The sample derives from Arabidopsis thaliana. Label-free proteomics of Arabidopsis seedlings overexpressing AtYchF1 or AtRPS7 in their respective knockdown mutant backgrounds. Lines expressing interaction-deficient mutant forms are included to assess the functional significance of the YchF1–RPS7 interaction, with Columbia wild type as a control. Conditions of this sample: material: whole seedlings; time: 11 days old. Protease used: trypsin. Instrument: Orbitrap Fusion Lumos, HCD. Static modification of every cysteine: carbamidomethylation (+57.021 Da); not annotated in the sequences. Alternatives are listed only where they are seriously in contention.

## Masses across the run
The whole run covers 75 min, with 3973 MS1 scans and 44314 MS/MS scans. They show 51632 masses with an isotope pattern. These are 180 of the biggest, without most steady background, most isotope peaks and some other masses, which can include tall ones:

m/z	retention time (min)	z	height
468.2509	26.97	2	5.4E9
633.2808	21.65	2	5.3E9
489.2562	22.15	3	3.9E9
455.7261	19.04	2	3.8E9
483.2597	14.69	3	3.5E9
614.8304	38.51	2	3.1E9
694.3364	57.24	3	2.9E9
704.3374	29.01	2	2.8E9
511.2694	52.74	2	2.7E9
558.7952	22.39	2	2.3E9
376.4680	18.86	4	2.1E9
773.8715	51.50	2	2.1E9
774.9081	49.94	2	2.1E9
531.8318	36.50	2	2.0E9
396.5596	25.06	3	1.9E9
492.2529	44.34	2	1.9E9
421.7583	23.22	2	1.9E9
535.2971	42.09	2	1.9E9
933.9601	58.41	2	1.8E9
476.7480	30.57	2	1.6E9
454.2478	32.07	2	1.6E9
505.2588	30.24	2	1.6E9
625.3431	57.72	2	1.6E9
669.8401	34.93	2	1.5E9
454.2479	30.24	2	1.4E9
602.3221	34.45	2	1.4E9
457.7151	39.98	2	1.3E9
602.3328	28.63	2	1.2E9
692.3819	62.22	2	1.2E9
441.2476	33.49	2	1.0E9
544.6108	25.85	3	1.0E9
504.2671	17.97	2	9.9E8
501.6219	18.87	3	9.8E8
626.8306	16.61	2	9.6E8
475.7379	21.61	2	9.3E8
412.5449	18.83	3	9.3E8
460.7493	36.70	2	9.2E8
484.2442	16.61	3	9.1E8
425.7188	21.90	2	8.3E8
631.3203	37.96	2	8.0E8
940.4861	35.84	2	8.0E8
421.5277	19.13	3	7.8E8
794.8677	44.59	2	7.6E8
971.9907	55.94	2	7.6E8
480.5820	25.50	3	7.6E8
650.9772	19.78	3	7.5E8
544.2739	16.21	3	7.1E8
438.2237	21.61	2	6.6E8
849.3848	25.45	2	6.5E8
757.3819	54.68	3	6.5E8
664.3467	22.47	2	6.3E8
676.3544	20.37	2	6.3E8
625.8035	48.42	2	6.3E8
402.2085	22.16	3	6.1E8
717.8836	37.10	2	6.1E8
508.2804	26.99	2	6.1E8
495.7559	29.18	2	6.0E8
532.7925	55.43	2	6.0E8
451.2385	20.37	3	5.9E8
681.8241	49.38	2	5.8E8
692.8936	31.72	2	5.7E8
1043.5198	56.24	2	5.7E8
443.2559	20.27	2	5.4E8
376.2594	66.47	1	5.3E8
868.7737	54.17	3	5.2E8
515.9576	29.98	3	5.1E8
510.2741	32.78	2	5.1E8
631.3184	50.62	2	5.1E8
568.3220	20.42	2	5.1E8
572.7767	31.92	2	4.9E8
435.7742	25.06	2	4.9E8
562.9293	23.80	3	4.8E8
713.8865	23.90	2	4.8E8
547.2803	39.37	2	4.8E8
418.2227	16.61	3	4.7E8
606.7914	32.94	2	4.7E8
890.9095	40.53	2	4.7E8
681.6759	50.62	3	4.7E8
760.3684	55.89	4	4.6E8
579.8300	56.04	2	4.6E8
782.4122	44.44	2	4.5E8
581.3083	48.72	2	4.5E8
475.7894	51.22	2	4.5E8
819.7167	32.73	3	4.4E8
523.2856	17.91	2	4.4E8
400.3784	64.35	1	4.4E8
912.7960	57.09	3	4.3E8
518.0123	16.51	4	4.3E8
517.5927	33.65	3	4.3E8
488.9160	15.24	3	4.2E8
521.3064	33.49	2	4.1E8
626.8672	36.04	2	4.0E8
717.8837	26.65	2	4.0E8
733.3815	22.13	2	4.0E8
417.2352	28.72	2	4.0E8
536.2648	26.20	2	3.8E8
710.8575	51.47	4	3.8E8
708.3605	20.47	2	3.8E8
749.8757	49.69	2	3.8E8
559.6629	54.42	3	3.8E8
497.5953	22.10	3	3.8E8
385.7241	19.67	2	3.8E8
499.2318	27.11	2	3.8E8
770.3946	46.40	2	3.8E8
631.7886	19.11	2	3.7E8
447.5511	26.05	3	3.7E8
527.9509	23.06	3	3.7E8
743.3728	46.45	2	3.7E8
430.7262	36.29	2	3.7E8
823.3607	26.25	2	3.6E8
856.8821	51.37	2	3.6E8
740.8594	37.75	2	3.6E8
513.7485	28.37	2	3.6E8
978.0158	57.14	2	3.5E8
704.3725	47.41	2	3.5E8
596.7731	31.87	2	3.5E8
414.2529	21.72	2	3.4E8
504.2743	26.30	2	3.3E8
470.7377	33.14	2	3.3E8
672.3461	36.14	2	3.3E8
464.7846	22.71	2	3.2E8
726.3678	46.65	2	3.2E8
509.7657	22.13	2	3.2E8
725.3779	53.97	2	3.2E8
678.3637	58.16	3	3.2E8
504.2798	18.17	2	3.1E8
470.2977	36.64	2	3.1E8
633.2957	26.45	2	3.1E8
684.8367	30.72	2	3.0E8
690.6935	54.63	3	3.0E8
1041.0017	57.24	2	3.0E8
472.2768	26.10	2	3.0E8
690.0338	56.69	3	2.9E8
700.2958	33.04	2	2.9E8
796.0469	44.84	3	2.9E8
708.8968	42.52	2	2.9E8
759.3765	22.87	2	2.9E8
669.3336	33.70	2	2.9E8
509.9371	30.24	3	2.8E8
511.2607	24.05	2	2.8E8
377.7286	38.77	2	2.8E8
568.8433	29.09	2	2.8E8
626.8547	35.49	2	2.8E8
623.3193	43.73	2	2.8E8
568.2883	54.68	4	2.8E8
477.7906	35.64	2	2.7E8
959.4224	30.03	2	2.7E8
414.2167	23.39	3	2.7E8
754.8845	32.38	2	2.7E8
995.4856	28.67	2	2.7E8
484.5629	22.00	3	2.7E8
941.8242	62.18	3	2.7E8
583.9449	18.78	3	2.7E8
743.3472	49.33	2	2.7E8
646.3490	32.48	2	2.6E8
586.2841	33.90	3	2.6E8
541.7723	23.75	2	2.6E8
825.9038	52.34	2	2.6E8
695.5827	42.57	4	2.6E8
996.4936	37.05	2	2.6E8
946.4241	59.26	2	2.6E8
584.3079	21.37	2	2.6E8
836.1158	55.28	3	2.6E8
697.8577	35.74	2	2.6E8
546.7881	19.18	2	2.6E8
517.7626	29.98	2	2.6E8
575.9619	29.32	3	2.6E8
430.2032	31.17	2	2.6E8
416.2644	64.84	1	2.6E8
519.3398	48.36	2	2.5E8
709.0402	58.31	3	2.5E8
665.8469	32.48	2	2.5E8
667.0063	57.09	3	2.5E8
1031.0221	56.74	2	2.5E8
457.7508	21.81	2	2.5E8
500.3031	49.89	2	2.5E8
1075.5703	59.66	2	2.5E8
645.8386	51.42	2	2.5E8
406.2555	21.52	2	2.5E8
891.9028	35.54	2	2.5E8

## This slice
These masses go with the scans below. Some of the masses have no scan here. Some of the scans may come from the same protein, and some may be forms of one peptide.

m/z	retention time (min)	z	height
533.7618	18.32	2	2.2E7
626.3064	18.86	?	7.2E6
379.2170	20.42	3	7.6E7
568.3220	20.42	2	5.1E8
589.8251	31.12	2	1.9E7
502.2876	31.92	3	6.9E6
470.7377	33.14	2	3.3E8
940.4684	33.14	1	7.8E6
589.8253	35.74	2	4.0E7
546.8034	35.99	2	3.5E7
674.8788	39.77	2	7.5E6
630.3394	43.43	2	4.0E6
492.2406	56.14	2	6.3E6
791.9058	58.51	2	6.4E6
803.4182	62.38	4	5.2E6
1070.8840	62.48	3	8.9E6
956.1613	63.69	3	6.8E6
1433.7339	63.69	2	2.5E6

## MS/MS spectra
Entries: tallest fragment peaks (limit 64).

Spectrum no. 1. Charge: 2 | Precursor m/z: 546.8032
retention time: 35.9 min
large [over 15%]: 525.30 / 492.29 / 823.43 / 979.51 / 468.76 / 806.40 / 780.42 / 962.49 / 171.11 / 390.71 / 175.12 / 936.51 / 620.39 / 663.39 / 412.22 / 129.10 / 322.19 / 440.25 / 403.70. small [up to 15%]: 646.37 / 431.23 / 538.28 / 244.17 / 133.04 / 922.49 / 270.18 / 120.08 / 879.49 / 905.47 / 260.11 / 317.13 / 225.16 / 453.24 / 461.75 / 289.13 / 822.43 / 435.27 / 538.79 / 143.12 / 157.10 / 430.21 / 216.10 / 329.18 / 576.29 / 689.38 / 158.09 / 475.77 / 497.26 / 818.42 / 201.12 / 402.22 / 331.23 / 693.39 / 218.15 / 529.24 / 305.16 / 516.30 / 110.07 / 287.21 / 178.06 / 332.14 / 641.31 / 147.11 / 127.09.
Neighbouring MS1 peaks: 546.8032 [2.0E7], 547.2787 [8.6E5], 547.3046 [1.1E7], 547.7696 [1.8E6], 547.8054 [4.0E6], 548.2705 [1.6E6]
Proposed peptide: IGVCK(+43.01)GIFR
Est. probability: 90%
Close rivals: n/a
Source protein: Ribulose bisphosphate carboxylase/oxygenase activase, chloroplastic (RCA, P10896)
Peak annotations: 120.08 -> imm(F) | 129.10 -> internal-GV-CO | 133.04 -> imm(C(cam)) | 143.12 -> a2 | 157.10 -> internal-GV | 158.09 -> y1-NH3 | 171.11 -> b2 | 175.12 -> y1 | 260.11 -> internal-VC | 270.18 -> b3 | 305.16 -> y2-NH3 | 317.13 -> internal-GVC | 322.19 -> y2 | 332.14 -> internal-CK(+43.01) | 402.22 -> a4 | 403.70 -> y6-NH3²⁺ | 412.22 -> y6²⁺ | 430.21 -> b4 | 435.27 -> y3 | 453.24 -> y7-NH3²⁺ | 461.75 -> y7²⁺ | 492.29 -> y4 | 641.31 -> b6-NH3 | 646.37 -> y5-NH3 | 663.39 -> y5 | 806.40 -> y6-NH3 | 823.43 -> y6 | 905.47 -> y7-NH3 | 922.49 -> y7 | 962.49 -> y8-NH3 | 979.51 -> y8

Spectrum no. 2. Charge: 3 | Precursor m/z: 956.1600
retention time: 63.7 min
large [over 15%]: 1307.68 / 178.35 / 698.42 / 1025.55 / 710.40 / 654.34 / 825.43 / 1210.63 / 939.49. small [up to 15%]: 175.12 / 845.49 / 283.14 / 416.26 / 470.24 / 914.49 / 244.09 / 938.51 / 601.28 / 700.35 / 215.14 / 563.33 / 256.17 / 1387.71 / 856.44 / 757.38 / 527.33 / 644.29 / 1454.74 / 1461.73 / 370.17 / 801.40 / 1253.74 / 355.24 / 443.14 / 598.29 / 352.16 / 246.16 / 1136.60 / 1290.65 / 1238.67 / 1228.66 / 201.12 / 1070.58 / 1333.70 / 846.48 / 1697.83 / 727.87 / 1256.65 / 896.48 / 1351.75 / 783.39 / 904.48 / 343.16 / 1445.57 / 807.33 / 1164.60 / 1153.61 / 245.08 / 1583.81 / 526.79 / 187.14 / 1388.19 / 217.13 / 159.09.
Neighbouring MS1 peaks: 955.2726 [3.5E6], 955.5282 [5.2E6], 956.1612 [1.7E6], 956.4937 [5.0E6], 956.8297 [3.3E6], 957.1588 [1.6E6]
Proposed peptide: (+43.01)-IKDEDIVTLVDQFPGQSIDFFGALR
Est. probability: 55%
Close rivals: IK(+43.01)DEDIVTLVDQFPGQSIDFFGALR, 30%; something else, 15%
These differ only in where the modification sits.
Source protein: Ribulose bisphosphate carboxylase/oxygenase activase, chloroplastic (RCA, P10896)
Peak annotations (top candidate): 175.12 -> y1 | 187.14 -> internal-TL-CO | 201.12 -> internal-VT | 215.14 -> internal-TL | 244.09 -> internal-DQ | 245.08 -> internal-DE | 283.14 -> internal-PGQ | 343.16 -> internal-VDQ | 370.17 -> internal-PGQS | 416.26 -> y4 | 470.24 -> b8-H2O²⁺ | 526.79 -> b9-H2O²⁺ | 563.33 -> y5 | 598.29 -> internal-PGQSID | 644.29 -> b5 | 654.34 -> y12²⁺ | 710.40 -> y6 | 727.87 -> y13²⁺ | 757.38 -> b6 | 783.39 -> y14-NH3²⁺ | 825.43 -> y7 | 856.44 -> b7 | 938.51 -> y8 | 939.49 -> b8-H2O | 1025.55 -> y9 | 1070.58 -> b9 | 1153.61 -> y10 | 1210.63 -> y11 | 1290.65 -> y12-NH3 | 1307.68 -> y12 | 1454.74 -> y13 | 1697.83 -> y15

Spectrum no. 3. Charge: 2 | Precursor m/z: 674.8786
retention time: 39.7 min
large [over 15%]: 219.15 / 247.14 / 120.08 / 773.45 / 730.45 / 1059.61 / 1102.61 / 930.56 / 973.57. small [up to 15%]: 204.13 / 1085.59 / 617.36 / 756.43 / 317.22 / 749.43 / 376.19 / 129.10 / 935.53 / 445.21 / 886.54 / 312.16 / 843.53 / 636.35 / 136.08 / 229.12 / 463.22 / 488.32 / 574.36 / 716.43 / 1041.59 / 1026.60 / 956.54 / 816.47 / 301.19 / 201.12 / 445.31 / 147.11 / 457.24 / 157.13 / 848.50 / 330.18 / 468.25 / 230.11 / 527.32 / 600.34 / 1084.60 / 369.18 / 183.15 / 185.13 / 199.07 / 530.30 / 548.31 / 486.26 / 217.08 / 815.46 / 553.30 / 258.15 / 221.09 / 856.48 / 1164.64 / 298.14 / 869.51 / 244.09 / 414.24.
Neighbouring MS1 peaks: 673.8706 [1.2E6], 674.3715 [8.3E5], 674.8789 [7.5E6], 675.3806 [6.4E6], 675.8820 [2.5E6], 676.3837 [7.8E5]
Proposed peptide: FVESLGVEK(+43.01)IGK
Est. probability: 90%
Close rivals: n/a
Source protein: Ribulose bisphosphate carboxylase/oxygenase activase, chloroplastic (RCA, P10896)
Peak annotations: 120.08 -> imm(F) | 129.10 -> y1-H2O | 147.11 -> y1 | 199.07 -> internal-ES-H2O | 201.12 -> internal-SL | 204.13 -> y2 | 217.08 -> internal-ES | 219.15 -> a2 | 229.12 -> internal-VE | 247.14 -> b2 | 258.15 -> internal-SLG | 317.22 -> y3 | 376.19 -> b3 | 414.24 -> internal-EK(+43.01)I | 445.21 -> b4-H2O | 457.24 -> internal-GVEK(+43.01) | 463.22 -> b4 | 488.32 -> y4 | 600.34 -> y5-NH3 | 617.36 -> y5 | 716.43 -> y6 | 756.43 -> y7-NH3 | 773.45 -> y7 | 869.51 -> y8-NH3 | 886.54 -> y8 | 956.54 -> y9-NH3 | 973.57 -> y9 | 1084.60 -> y10-H2O | 1085.59 -> y10-NH3 | 1102.61 -> y10

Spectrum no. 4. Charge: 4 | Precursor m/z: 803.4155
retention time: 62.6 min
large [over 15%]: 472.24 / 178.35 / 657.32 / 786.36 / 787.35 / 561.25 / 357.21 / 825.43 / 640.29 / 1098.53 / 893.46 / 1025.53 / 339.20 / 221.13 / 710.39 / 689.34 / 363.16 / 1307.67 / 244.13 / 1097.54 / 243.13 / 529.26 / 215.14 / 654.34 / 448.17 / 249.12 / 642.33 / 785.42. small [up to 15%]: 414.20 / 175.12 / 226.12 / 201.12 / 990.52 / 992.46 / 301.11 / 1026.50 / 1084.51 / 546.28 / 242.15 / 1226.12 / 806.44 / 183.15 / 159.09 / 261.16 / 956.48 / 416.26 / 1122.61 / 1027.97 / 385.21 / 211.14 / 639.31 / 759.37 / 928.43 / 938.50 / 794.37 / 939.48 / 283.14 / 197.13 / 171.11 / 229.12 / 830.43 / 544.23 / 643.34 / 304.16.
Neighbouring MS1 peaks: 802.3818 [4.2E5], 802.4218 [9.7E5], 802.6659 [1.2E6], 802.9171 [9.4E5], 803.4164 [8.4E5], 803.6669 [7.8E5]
Proposed peptide: (+43.01)-TDKIKDEDIVTLVDQFPGQSIDFFGALR
Est. probability: 25%
Close rivals: TDKIK(+43.01)DEDIVTLVDQFPGQSIDFFGALR, 5%; something else, 70%
These differ only in where the modification sits.
Source protein: Ribulose bisphosphate carboxylase/oxygenase activase, chloroplastic (RCA, P10896), if the peptide is right
Peak annotations (top candidate): 175.12 -> y1 | 416.26 -> y4 | 642.33 -> b11-H2O²⁺ | 654.34 -> y12²⁺ | 710.39 -> y6 | 825.43 -> y7 | 938.50 -> y8 | 1025.53 -> y9 | 1084.51 -> b9-NH3 | 1307.67 -> y12

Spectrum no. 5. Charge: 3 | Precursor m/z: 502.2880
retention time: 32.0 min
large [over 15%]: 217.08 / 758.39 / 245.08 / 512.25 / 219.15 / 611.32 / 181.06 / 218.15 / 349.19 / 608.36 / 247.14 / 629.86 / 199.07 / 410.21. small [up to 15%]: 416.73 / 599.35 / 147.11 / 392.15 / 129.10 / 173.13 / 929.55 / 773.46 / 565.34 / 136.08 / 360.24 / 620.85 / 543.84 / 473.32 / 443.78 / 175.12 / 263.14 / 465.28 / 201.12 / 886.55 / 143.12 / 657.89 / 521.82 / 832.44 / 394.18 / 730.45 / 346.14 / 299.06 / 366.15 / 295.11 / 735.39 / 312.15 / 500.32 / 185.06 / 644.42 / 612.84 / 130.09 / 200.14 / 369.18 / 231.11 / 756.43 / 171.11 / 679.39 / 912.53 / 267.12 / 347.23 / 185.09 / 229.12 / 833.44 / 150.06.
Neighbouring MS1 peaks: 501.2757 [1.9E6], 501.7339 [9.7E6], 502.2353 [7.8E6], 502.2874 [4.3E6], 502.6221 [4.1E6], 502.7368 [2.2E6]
Relative to scan 3, the neutral mass is about 156.10 Da heavier. Shared peaks include scan 3's b2. Moved by the same mass: scan 3's y2 to 360.24 (y3 here), y3 to 473.32 (y4 here), y4 to 644.42 (y5 here), y5 to 773.46 (y6 here), y7 to 929.55 (y8 here).
Proposed peptide: FVESLGVEK(+43.01)IGKR
Est. probability: 90%
Close rivals: n/a
Source protein: Ribulose bisphosphate carboxylase/oxygenase activase, chloroplastic (RCA, P10896)
Peak annotations: 175.12 -> y1 | 219.15 -> a2 | 247.14 -> b2 | 360.24 -> y3 | 465.28 -> y8²⁺ | 473.32 -> y4 | 521.82 -> y9²⁺ | 565.34 -> y10²⁺ | 620.85 -> y11-H2O²⁺ | 629.86 -> y11²⁺ | 644.42 -> y5 | 679.39 -> y12²⁺ | 756.43 -> y6-NH3 | 773.46 -> y6 | 912.53 -> y8-NH3 | 929.55 -> y8

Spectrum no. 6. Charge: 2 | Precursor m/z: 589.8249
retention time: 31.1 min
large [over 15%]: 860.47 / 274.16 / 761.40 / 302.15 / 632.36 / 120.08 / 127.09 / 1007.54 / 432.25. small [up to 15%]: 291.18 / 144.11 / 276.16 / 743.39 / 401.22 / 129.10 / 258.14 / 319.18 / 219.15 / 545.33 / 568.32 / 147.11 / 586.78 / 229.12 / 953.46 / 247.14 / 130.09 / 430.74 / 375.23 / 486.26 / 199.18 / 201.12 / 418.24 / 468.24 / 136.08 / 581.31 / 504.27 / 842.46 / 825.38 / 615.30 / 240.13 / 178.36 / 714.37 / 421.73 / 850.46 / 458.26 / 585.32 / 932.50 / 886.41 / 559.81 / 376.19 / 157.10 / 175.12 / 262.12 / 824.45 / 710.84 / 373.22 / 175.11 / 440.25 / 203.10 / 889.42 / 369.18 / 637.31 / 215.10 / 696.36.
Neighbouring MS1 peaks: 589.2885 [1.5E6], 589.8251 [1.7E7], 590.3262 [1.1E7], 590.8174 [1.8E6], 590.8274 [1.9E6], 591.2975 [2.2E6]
Proposed peptide: K(+43.01)FVESLGVEK
Est. probability: 90%
Close rivals: n/a
Source protein: Ribulose bisphosphate carboxylase/oxygenase activase, chloroplastic (RCA, P10896)
Peak annotations: 120.08 -> imm(F) | 129.10 -> y1-H2O | 130.09 -> y1-NH3 | 144.11 -> a1 | 147.11 -> y1 | 157.10 -> internal-GV | 201.12 -> internal-SL | 219.15 -> internal-FV-CO | 229.12 -> internal-VE | 247.14 -> internal-FV | 258.14 -> y2-H2O | 276.16 -> y2 | 291.18 -> a2 | 302.15 -> b2-NH3 | 319.18 -> b2 | 375.23 -> y3 | 376.19 -> internal-FVE | 401.22 -> b3-NH3 | 418.24 -> b3 | 421.73 -> y8-H2O²⁺ | 430.74 -> y8²⁺ | 432.25 -> y4 | 504.27 -> y9²⁺ | 545.33 -> y5 | 581.31 -> parent-NH3²⁺ | 632.36 -> y6 | 743.39 -> y7-H2O | 761.40 -> y7 | 842.46 -> y8-H2O | 860.47 -> y8 | 1007.54 -> y9

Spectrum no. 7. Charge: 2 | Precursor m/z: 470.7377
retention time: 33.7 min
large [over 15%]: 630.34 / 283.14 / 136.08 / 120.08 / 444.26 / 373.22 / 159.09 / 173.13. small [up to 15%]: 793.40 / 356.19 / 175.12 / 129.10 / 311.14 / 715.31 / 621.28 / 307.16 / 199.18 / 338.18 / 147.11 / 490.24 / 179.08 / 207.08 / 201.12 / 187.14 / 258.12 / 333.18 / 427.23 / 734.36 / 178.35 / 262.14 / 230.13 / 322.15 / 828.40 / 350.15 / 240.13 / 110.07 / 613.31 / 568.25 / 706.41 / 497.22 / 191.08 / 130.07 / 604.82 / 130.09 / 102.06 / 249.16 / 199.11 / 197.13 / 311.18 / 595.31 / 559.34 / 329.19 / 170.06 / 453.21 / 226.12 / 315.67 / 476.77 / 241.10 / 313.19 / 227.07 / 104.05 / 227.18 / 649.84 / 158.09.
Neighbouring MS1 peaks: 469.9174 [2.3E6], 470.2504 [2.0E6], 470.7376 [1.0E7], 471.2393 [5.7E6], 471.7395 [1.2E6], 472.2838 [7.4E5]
Proposed peptide: FYWAPTR
Est. probability: 99%
Close rivals: n/a
Source protein: Ribulose bisphosphate carboxylase/oxygenase activase, chloroplastic (RCA, P10896)
Peak annotations: 120.08 -> imm(F) | 136.08 -> imm(Y) | 158.09 -> y1-NH3 | 159.09 -> imm(W) | 175.12 -> y1 | 199.11 -> internal-PT | 230.13 -> internal-WA-CO | 258.12 -> internal-WA | 283.14 -> a2 | 307.16 -> y5-NH3²⁺ | 311.14 -> b2 | 315.67 -> y5²⁺ | 322.15 -> internal-YW-CO | 350.15 -> internal-YW | 356.19 -> y3-NH3 | 373.22 -> y3 | 427.23 -> y4-NH3 | 444.26 -> y4 | 497.22 -> b3 | 613.31 -> y5-NH3 | 630.34 -> y5 | 793.40 -> y6

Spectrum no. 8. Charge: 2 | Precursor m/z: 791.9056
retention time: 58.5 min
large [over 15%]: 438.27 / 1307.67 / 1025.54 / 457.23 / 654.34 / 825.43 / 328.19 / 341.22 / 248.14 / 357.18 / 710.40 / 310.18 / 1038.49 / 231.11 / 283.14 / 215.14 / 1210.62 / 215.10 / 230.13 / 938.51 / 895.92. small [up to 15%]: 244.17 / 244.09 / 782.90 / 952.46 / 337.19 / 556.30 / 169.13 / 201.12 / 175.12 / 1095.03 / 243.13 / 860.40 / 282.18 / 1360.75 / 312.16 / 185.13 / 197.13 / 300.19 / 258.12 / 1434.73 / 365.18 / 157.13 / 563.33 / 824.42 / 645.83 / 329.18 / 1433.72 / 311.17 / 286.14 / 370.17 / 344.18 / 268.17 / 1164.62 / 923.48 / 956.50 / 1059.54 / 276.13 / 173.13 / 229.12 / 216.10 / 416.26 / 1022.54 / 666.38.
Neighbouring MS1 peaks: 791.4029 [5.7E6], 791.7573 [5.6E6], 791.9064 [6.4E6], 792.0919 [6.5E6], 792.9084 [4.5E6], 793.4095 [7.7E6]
Proposed peptide: QFPGQSIDFFGALR
Est. probability: 99%
Close rivals: n/a
Source protein: Ribulose bisphosphate carboxylase/oxygenase activase, chloroplastic (RCA, P10896)
Peak annotations: 175.12 -> y1 | 248.14 -> a2 | 258.12 -> b2-H2O | 276.13 -> b2 | 283.14 -> internal-PGQ | 311.17 -> internal-QSI-H2O | 329.18 -> internal-QSI | 370.17 -> internal-PGQS | 416.26 -> y4 | 563.33 -> y5 | 645.83 -> y12-NH3²⁺ | 654.34 -> y12²⁺ | 710.40 -> y6 | 782.90 -> parent-H2O²⁺ | 825.43 -> y7 | 938.51 -> y8 | 1025.54 -> y9 | 1210.62 -> y11 | 1307.67 -> y12

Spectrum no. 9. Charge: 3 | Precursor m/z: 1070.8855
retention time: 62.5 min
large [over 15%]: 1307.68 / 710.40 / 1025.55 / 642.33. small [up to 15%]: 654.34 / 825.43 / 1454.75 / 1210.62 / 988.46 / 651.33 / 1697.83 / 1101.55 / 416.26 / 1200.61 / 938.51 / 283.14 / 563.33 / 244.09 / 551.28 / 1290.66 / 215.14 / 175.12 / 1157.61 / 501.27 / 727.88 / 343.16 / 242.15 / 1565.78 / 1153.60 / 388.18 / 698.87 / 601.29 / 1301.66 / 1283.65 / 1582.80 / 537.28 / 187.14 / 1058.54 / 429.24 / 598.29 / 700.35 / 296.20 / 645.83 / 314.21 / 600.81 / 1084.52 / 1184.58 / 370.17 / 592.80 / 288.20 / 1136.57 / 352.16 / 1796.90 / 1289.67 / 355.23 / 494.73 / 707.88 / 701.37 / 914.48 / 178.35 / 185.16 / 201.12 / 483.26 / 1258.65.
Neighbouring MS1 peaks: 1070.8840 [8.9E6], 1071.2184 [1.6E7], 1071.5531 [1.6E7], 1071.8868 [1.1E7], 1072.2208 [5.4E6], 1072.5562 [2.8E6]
Against scan 8, this peptide measures about 1627.84 Da heavier. Recurring here: that scan's y5, y6, y7, y8, y9, y11, y12 and y12²⁺.
Proposed peptide: TDK(+43.01)IKDEDIVTLVDQFPGQSIDFFGALR
Est. probability: 75%
Close rivals: (+43.01)-TDKIKDEDIVTLVDQFPGQSIDFFGALR, 15%
These differ only in where the modification sits.
Source protein: Ribulose bisphosphate carboxylase/oxygenase activase, chloroplastic (RCA, P10896)
Peak annotations (top candidate): 175.12 -> y1 | 187.14 -> internal-TL-CO | 201.12 -> internal-VT | 215.14 -> internal-TL | 242.15 -> internal-GAL | 244.09 -> internal-DQ | 283.14 -> internal-PGQ | 288.20 -> y2 | 296.20 -> internal-IVT-H2O | 314.21 -> internal-IVT | 343.16 -> internal-VDQ | 370.17 -> b3-H2O | 388.18 -> b3 | 416.26 -> y4 | 429.24 -> internal-DIVT | 483.26 -> b4-H2O | 494.73 -> b8²⁺ | 501.27 -> b4 | 551.28 -> b9²⁺ | 563.33 -> y5 | 598.29 -> internal-PGQSID | 600.81 -> b10²⁺ | 642.33 -> b11-H2O²⁺ | 645.83 -> y12-NH3²⁺ | 651.33 -> b11²⁺ | 654.34 -> y12²⁺ | 698.87 -> b12-H2O²⁺ | 707.88 -> b12²⁺ | 710.40 -> y6 | 727.88 -> y13²⁺ | 825.43 -> y7 | 938.51 -> y8 | 988.46 -> b8 | 1025.55 -> y9 | 1084.52 -> b9-NH3 | 1101.55 -> b9 | 1136.57 -> y10-NH3 | 1153.60 -> y10 | 1200.61 -> b10 | 1210.62 -> y11 | 1283.65 -> b11-H2O | 1289.67 -> y12-H2O | 1290.66 -> y12-NH3 | 1301.66 -> b11 | 1307.68 -> y12 | 1454.75 -> y13 | 1565.78 -> y14-NH3 | 1582.80 -> y14 | 1697.83 -> y15 | 1796.90 -> y16

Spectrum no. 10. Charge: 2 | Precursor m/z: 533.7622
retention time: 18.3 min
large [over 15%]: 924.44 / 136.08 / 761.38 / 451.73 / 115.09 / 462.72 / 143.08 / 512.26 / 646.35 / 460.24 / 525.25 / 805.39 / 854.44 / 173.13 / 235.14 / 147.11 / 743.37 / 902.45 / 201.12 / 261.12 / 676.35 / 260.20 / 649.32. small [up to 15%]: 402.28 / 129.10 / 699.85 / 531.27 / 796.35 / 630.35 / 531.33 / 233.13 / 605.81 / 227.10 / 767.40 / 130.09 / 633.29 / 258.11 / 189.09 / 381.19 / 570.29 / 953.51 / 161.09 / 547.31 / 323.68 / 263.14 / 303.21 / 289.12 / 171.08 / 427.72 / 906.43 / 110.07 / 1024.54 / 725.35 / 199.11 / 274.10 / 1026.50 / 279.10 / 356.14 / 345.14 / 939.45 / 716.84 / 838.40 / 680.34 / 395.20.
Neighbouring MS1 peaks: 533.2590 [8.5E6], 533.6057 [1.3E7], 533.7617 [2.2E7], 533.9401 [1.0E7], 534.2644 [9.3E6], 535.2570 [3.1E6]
Proposed peptide: (+43.01)-VYDDEVRK
Est. probability: 80%
Close rivals: something else, 20%
Source protein: Ribulose bisphosphate carboxylase/oxygenase activase, chloroplastic (RCA, P10896), if the peptide is right
Peak annotations: 115.09 -> a1 | 129.10 -> y1-H2O | 130.09 -> y1-NH3 | 136.08 -> imm(Y) | 143.08 -> b1 | 147.11 -> y1 | 279.10 -> internal-YD | 303.21 -> y2 | 323.68 -> y5²⁺ | 381.19 -> y6²⁺ | 402.28 -> y3 | 462.72 -> y7²⁺ | 525.25 -> parent-NH3²⁺ | 531.33 -> y4 | 646.35 -> y5 | 743.37 -> y6-H2O | 761.38 -> y6 | 906.43 -> y7-H2O | 924.44 -> y7

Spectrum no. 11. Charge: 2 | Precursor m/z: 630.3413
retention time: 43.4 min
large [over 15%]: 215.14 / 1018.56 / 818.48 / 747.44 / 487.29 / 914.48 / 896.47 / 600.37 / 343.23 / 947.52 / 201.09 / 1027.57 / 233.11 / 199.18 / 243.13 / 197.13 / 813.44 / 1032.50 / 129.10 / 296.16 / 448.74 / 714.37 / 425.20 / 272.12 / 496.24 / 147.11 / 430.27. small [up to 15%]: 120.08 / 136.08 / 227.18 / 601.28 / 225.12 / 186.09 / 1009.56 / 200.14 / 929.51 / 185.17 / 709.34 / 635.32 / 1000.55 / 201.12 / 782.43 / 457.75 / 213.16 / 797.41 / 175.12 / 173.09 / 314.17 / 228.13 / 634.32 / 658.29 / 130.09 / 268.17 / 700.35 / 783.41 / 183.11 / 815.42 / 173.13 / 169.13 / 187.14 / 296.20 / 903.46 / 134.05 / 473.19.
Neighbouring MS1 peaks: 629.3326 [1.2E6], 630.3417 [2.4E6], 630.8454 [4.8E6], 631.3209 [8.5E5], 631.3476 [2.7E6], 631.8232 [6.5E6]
Proposed peptide: IKDEDIVTLVD
Est. probability: 99%
Close rivals: n/a
Source protein: Ribulose bisphosphate carboxylase/oxygenase activase, chloroplastic (RCA, P10896)
Peak annotations: 134.05 -> y1 | 233.11 -> y2 | 448.74 -> b8-H2O²⁺ | 457.75 -> b8²⁺ | 473.19 -> internal-DEDI | 601.28 -> b5 | 714.37 -> b6 | 813.44 -> b7 | 896.47 -> b8-H2O | 914.48 -> b8 | 1009.56 -> b9-H2O | 1027.57 -> b9

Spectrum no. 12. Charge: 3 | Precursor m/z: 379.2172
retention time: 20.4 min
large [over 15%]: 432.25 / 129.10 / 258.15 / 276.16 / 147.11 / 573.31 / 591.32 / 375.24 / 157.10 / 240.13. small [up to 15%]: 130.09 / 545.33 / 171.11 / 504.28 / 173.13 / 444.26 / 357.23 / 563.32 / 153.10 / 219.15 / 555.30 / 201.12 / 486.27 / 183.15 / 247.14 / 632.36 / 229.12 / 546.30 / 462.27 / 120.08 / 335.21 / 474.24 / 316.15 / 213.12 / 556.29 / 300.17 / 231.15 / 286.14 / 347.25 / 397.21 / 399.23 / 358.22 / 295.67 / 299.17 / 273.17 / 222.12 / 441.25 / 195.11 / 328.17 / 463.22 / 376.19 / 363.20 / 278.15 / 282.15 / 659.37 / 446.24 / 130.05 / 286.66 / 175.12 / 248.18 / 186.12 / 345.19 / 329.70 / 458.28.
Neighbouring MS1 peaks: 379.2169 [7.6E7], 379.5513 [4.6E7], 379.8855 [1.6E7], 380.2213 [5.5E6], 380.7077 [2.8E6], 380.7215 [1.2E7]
Compared with scan 6, the neutral mass is about 43.01 Da lighter. Recurring here: scan 6's y1, y2, y4, y5 and y6.
Proposed peptide: KFVESLGVEK
Est. probability: 99%
Close rivals: n/a
Source protein: Ribulose bisphosphate carboxylase/oxygenase activase, chloroplastic (RCA, P10896)
Peak annotations: 120.08 -> imm(F) | 129.10 -> y1-H2O | 130.09 -> y1-NH3 | 147.11 -> y1 | 157.10 -> internal-GV | 171.11 -> internal-LG | 173.13 -> internal-SL-CO | 201.12 -> internal-SL | 219.15 -> internal-FV-CO | 229.12 -> internal-VE | 247.14 -> internal-FV | 248.18 -> a2 | 258.15 -> y2-H2O | 273.17 -> y5²⁺ | 276.16 -> y2 | 286.14 -> internal-GVE | 316.15 -> internal-VES | 347.25 -> a3 | 357.23 -> b3-H2O | 376.19 -> internal-FVE | 399.23 -> internal-LGVE | 432.25 -> y4 | 463.22 -> internal-FVES | 486.27 -> b4-H2O | 504.28 -> b4 | 545.33 -> y5 | 563.32 -> a5 | 573.31 -> b5-H2O | 591.32 -> b5 | 632.36 -> y6

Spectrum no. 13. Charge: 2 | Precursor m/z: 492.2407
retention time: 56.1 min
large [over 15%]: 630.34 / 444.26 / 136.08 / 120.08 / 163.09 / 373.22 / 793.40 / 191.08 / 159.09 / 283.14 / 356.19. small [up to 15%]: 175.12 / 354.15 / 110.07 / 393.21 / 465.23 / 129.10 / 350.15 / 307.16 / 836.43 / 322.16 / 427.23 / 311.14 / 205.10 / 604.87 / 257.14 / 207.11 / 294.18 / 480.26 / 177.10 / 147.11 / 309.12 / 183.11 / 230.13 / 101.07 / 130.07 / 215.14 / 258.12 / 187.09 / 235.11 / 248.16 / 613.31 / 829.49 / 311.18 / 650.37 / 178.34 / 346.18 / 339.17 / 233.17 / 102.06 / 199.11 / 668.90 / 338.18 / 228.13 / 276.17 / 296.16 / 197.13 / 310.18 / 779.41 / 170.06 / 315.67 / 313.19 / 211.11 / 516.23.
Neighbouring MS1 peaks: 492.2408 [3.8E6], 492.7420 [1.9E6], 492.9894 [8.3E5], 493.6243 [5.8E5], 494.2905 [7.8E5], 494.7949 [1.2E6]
Relative to scan 7, this peptide measures about 43.01 Da heavier. The peaks in common include scan 7's y1, y3, y4, y5, y5²⁺ and y6. Moved by the same mass: that scan's b2 to 354.15.
Proposed peptide: (+43.01)-FYWAPTR
Est. probability: 90%
Close rivals: n/a
Source protein: Ribulose bisphosphate carboxylase/oxygenase activase, chloroplastic (RCA, P10896)
Peak annotations: 120.08 -> imm(F) | 136.08 -> imm(Y) | 159.09 -> imm(W) | 163.09 -> a1 | 175.12 -> y1 | 191.08 -> b1 | 199.11 -> internal-PT | 230.13 -> internal-WA-CO | 258.12 -> internal-WA | 276.17 -> y2 | 307.16 -> y5-NH3²⁺ | 315.67 -> y5²⁺ | 322.16 -> internal-YW-CO | 350.15 -> internal-YW | 354.15 -> b2 | 356.19 -> y3-NH3 | 373.22 -> y3 | 427.23 -> y4-NH3 | 444.26 -> y4 | 613.31 -> y5-NH3 | 630.34 -> y5 | 793.40 -> y6

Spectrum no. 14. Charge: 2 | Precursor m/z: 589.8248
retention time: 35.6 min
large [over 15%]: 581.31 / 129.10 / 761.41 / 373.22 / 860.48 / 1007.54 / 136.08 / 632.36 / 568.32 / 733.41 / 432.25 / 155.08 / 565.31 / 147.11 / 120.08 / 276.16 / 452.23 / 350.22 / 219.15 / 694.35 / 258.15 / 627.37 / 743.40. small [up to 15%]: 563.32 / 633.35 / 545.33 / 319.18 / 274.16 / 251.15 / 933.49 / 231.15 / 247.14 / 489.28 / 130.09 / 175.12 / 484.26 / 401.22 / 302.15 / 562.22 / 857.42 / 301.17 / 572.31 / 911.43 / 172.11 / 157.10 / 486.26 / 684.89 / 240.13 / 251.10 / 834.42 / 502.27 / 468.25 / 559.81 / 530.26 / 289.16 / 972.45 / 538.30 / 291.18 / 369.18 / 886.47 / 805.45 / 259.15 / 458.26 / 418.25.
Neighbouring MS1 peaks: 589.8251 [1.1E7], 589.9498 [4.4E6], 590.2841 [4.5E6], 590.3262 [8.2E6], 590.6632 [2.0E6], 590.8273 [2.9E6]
Same precursor as scan 6, but 5 min later. A modification may sit on another residue here, which would move the fragments between the two sites. Recurring here: scan 6's y1, y2, y4, y5, y6, y7, y8 and y9.
Proposed peptide: (+43.01)-KFVESLGVEK
Est. probability: 90%
Close rivals: n/a
Source protein: Ribulose bisphosphate carboxylase/oxygenase activase, chloroplastic (RCA, P10896)
Peak annotations: 120.08 -> imm(F) | 129.10 -> y1-H2O | 130.09 -> y1-NH3 | 147.11 -> y1 | 157.10 -> internal-GV | 172.11 -> b1 | 219.15 -> internal-FV-CO | 247.14 -> internal-FV | 258.15 -> y2-H2O | 276.16 -> y2 | 291.18 -> a2 | 301.17 -> b2-H2O | 302.15 -> b2-NH3 | 319.18 -> b2 | 401.22 -> b3-NH3 | 418.25 -> b3 | 432.25 -> y4 | 530.26 -> b4-NH3 | 545.33 -> y5 | 581.31 -> parent-NH3²⁺ | 632.36 -> y6 | 743.40 -> y7-H2O | 761.41 -> y7 | 860.48 -> y8 | 886.47 -> b8-NH3 | 1007.54 -> y9

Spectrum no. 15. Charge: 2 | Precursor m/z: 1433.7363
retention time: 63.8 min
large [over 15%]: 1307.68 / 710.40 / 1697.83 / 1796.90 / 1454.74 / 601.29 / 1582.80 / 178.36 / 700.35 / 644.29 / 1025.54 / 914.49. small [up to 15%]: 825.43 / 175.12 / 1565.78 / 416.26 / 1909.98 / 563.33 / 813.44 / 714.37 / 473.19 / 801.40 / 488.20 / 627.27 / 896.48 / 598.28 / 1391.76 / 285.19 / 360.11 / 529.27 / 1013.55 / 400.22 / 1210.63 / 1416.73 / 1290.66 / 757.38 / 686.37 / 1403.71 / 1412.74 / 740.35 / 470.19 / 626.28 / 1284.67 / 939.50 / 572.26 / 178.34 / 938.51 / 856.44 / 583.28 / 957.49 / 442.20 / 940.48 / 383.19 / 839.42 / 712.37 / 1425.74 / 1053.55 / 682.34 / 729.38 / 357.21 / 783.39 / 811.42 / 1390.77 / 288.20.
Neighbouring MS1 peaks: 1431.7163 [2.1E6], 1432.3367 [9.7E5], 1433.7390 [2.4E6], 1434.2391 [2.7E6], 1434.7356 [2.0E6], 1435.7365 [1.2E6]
Compared with scan 8, the neutral mass is about 1283.66 Da heavier. The peaks in common include that scan's y4, y5, y6, y7, y8, y9, y11 and y12.
Proposed peptide: (+43.01)-IKDEDIVTLVDQFPGQSIDFFGALR
Est. probability: 75%
Close rivals: IK(+43.01)DEDIVTLVDQFPGQSIDFFGALR, 15%
These differ only in where the modification sits.
Source protein: Ribulose bisphosphate carboxylase/oxygenase activase, chloroplastic (RCA, P10896)
Peak annotations (top candidate): 175.12 -> y1 | 285.19 -> b2 | 288.20 -> y2 | 360.11 -> internal-DED | 383.19 -> b3-NH3 | 400.22 -> b3 | 416.26 -> y4 | 473.19 -> internal-DEDI | 488.20 -> internal-KDED | 529.27 -> b4 | 563.33 -> y5 | 598.28 -> internal-PGQSID | 626.28 -> b5-H2O | 627.27 -> b5-NH3 | 644.29 -> b5 | 710.40 -> y6 | 729.38 -> a6 | 740.35 -> b6-NH3 | 757.38 -> b6 | 783.39 -> y14-NH3²⁺ | 825.43 -> y7 | 839.42 -> b7-NH3 | 856.44 -> b7 | 938.51 -> y8 | 940.48 -> b8-NH3 | 957.49 -> b8 | 1025.54 -> y9 | 1053.55 -> b9-NH3 | 1210.63 -> y11 | 1284.67 -> b11 | 1290.66 -> y12-NH3 | 1307.68 -> y12 | 1412.74 -> b12 | 1454.74 -> y13 | 1565.78 -> y14-NH3 | 1582.80 -> y14 | 1697.83 -> y15 | 1796.90 -> y16 | 1909.98 -> y17

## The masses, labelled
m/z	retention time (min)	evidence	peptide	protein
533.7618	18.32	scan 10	(+43.01)-VYDDEVRK (uncertain)	RCA, if the peptide is right
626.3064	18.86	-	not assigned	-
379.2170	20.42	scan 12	KFVESLGVEK	RCA
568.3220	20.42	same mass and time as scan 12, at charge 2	KFVESLGVEK	RCA
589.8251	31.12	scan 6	K(+43.01)FVESLGVEK	RCA
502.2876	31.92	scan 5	FVESLGVEK(+43.01)IGKR	RCA
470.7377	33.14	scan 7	FYWAPTR	RCA
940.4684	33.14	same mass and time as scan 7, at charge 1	FYWAPTR	RCA
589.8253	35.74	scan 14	(+43.01)-KFVESLGVEK	RCA
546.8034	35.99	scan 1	IGVCK(+43.01)GIFR	RCA
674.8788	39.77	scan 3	FVESLGVEK(+43.01)IGK	RCA
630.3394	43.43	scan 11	IKDEDIVTLVD	RCA
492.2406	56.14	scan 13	(+43.01)-FYWAPTR	RCA
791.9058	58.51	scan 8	QFPGQSIDFFGALR	RCA
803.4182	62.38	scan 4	(+43.01)-TDKIKDEDIVTLVDQFPGQSIDFFGALR (only a guess)	RCA, if the peptide is right
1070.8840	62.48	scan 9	TDK(+43.01)IKDEDIVTLVDQFPGQSIDFFGALR (site uncertain)	RCA
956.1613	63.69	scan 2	(+43.01)-IKDEDIVTLVDQFPGQSIDFFGALR (site uncertain)	RCA
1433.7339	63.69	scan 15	(+43.01)-IKDEDIVTLVDQFPGQSIDFFGALR (site uncertain)	RCA

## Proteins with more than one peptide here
- Scans 1, 2, 3, 5, 6, 7, 8, 9, 11, 12, 13, 14 and 15: 9 peptides of Ribulose bisphosphate carboxylase/oxygenase activase, chloroplastic (RCA, P10896). These scans cover residues 303-309, 313-349 and 359-372 of its 474 residues. Scans 4 and 10 may belong here too.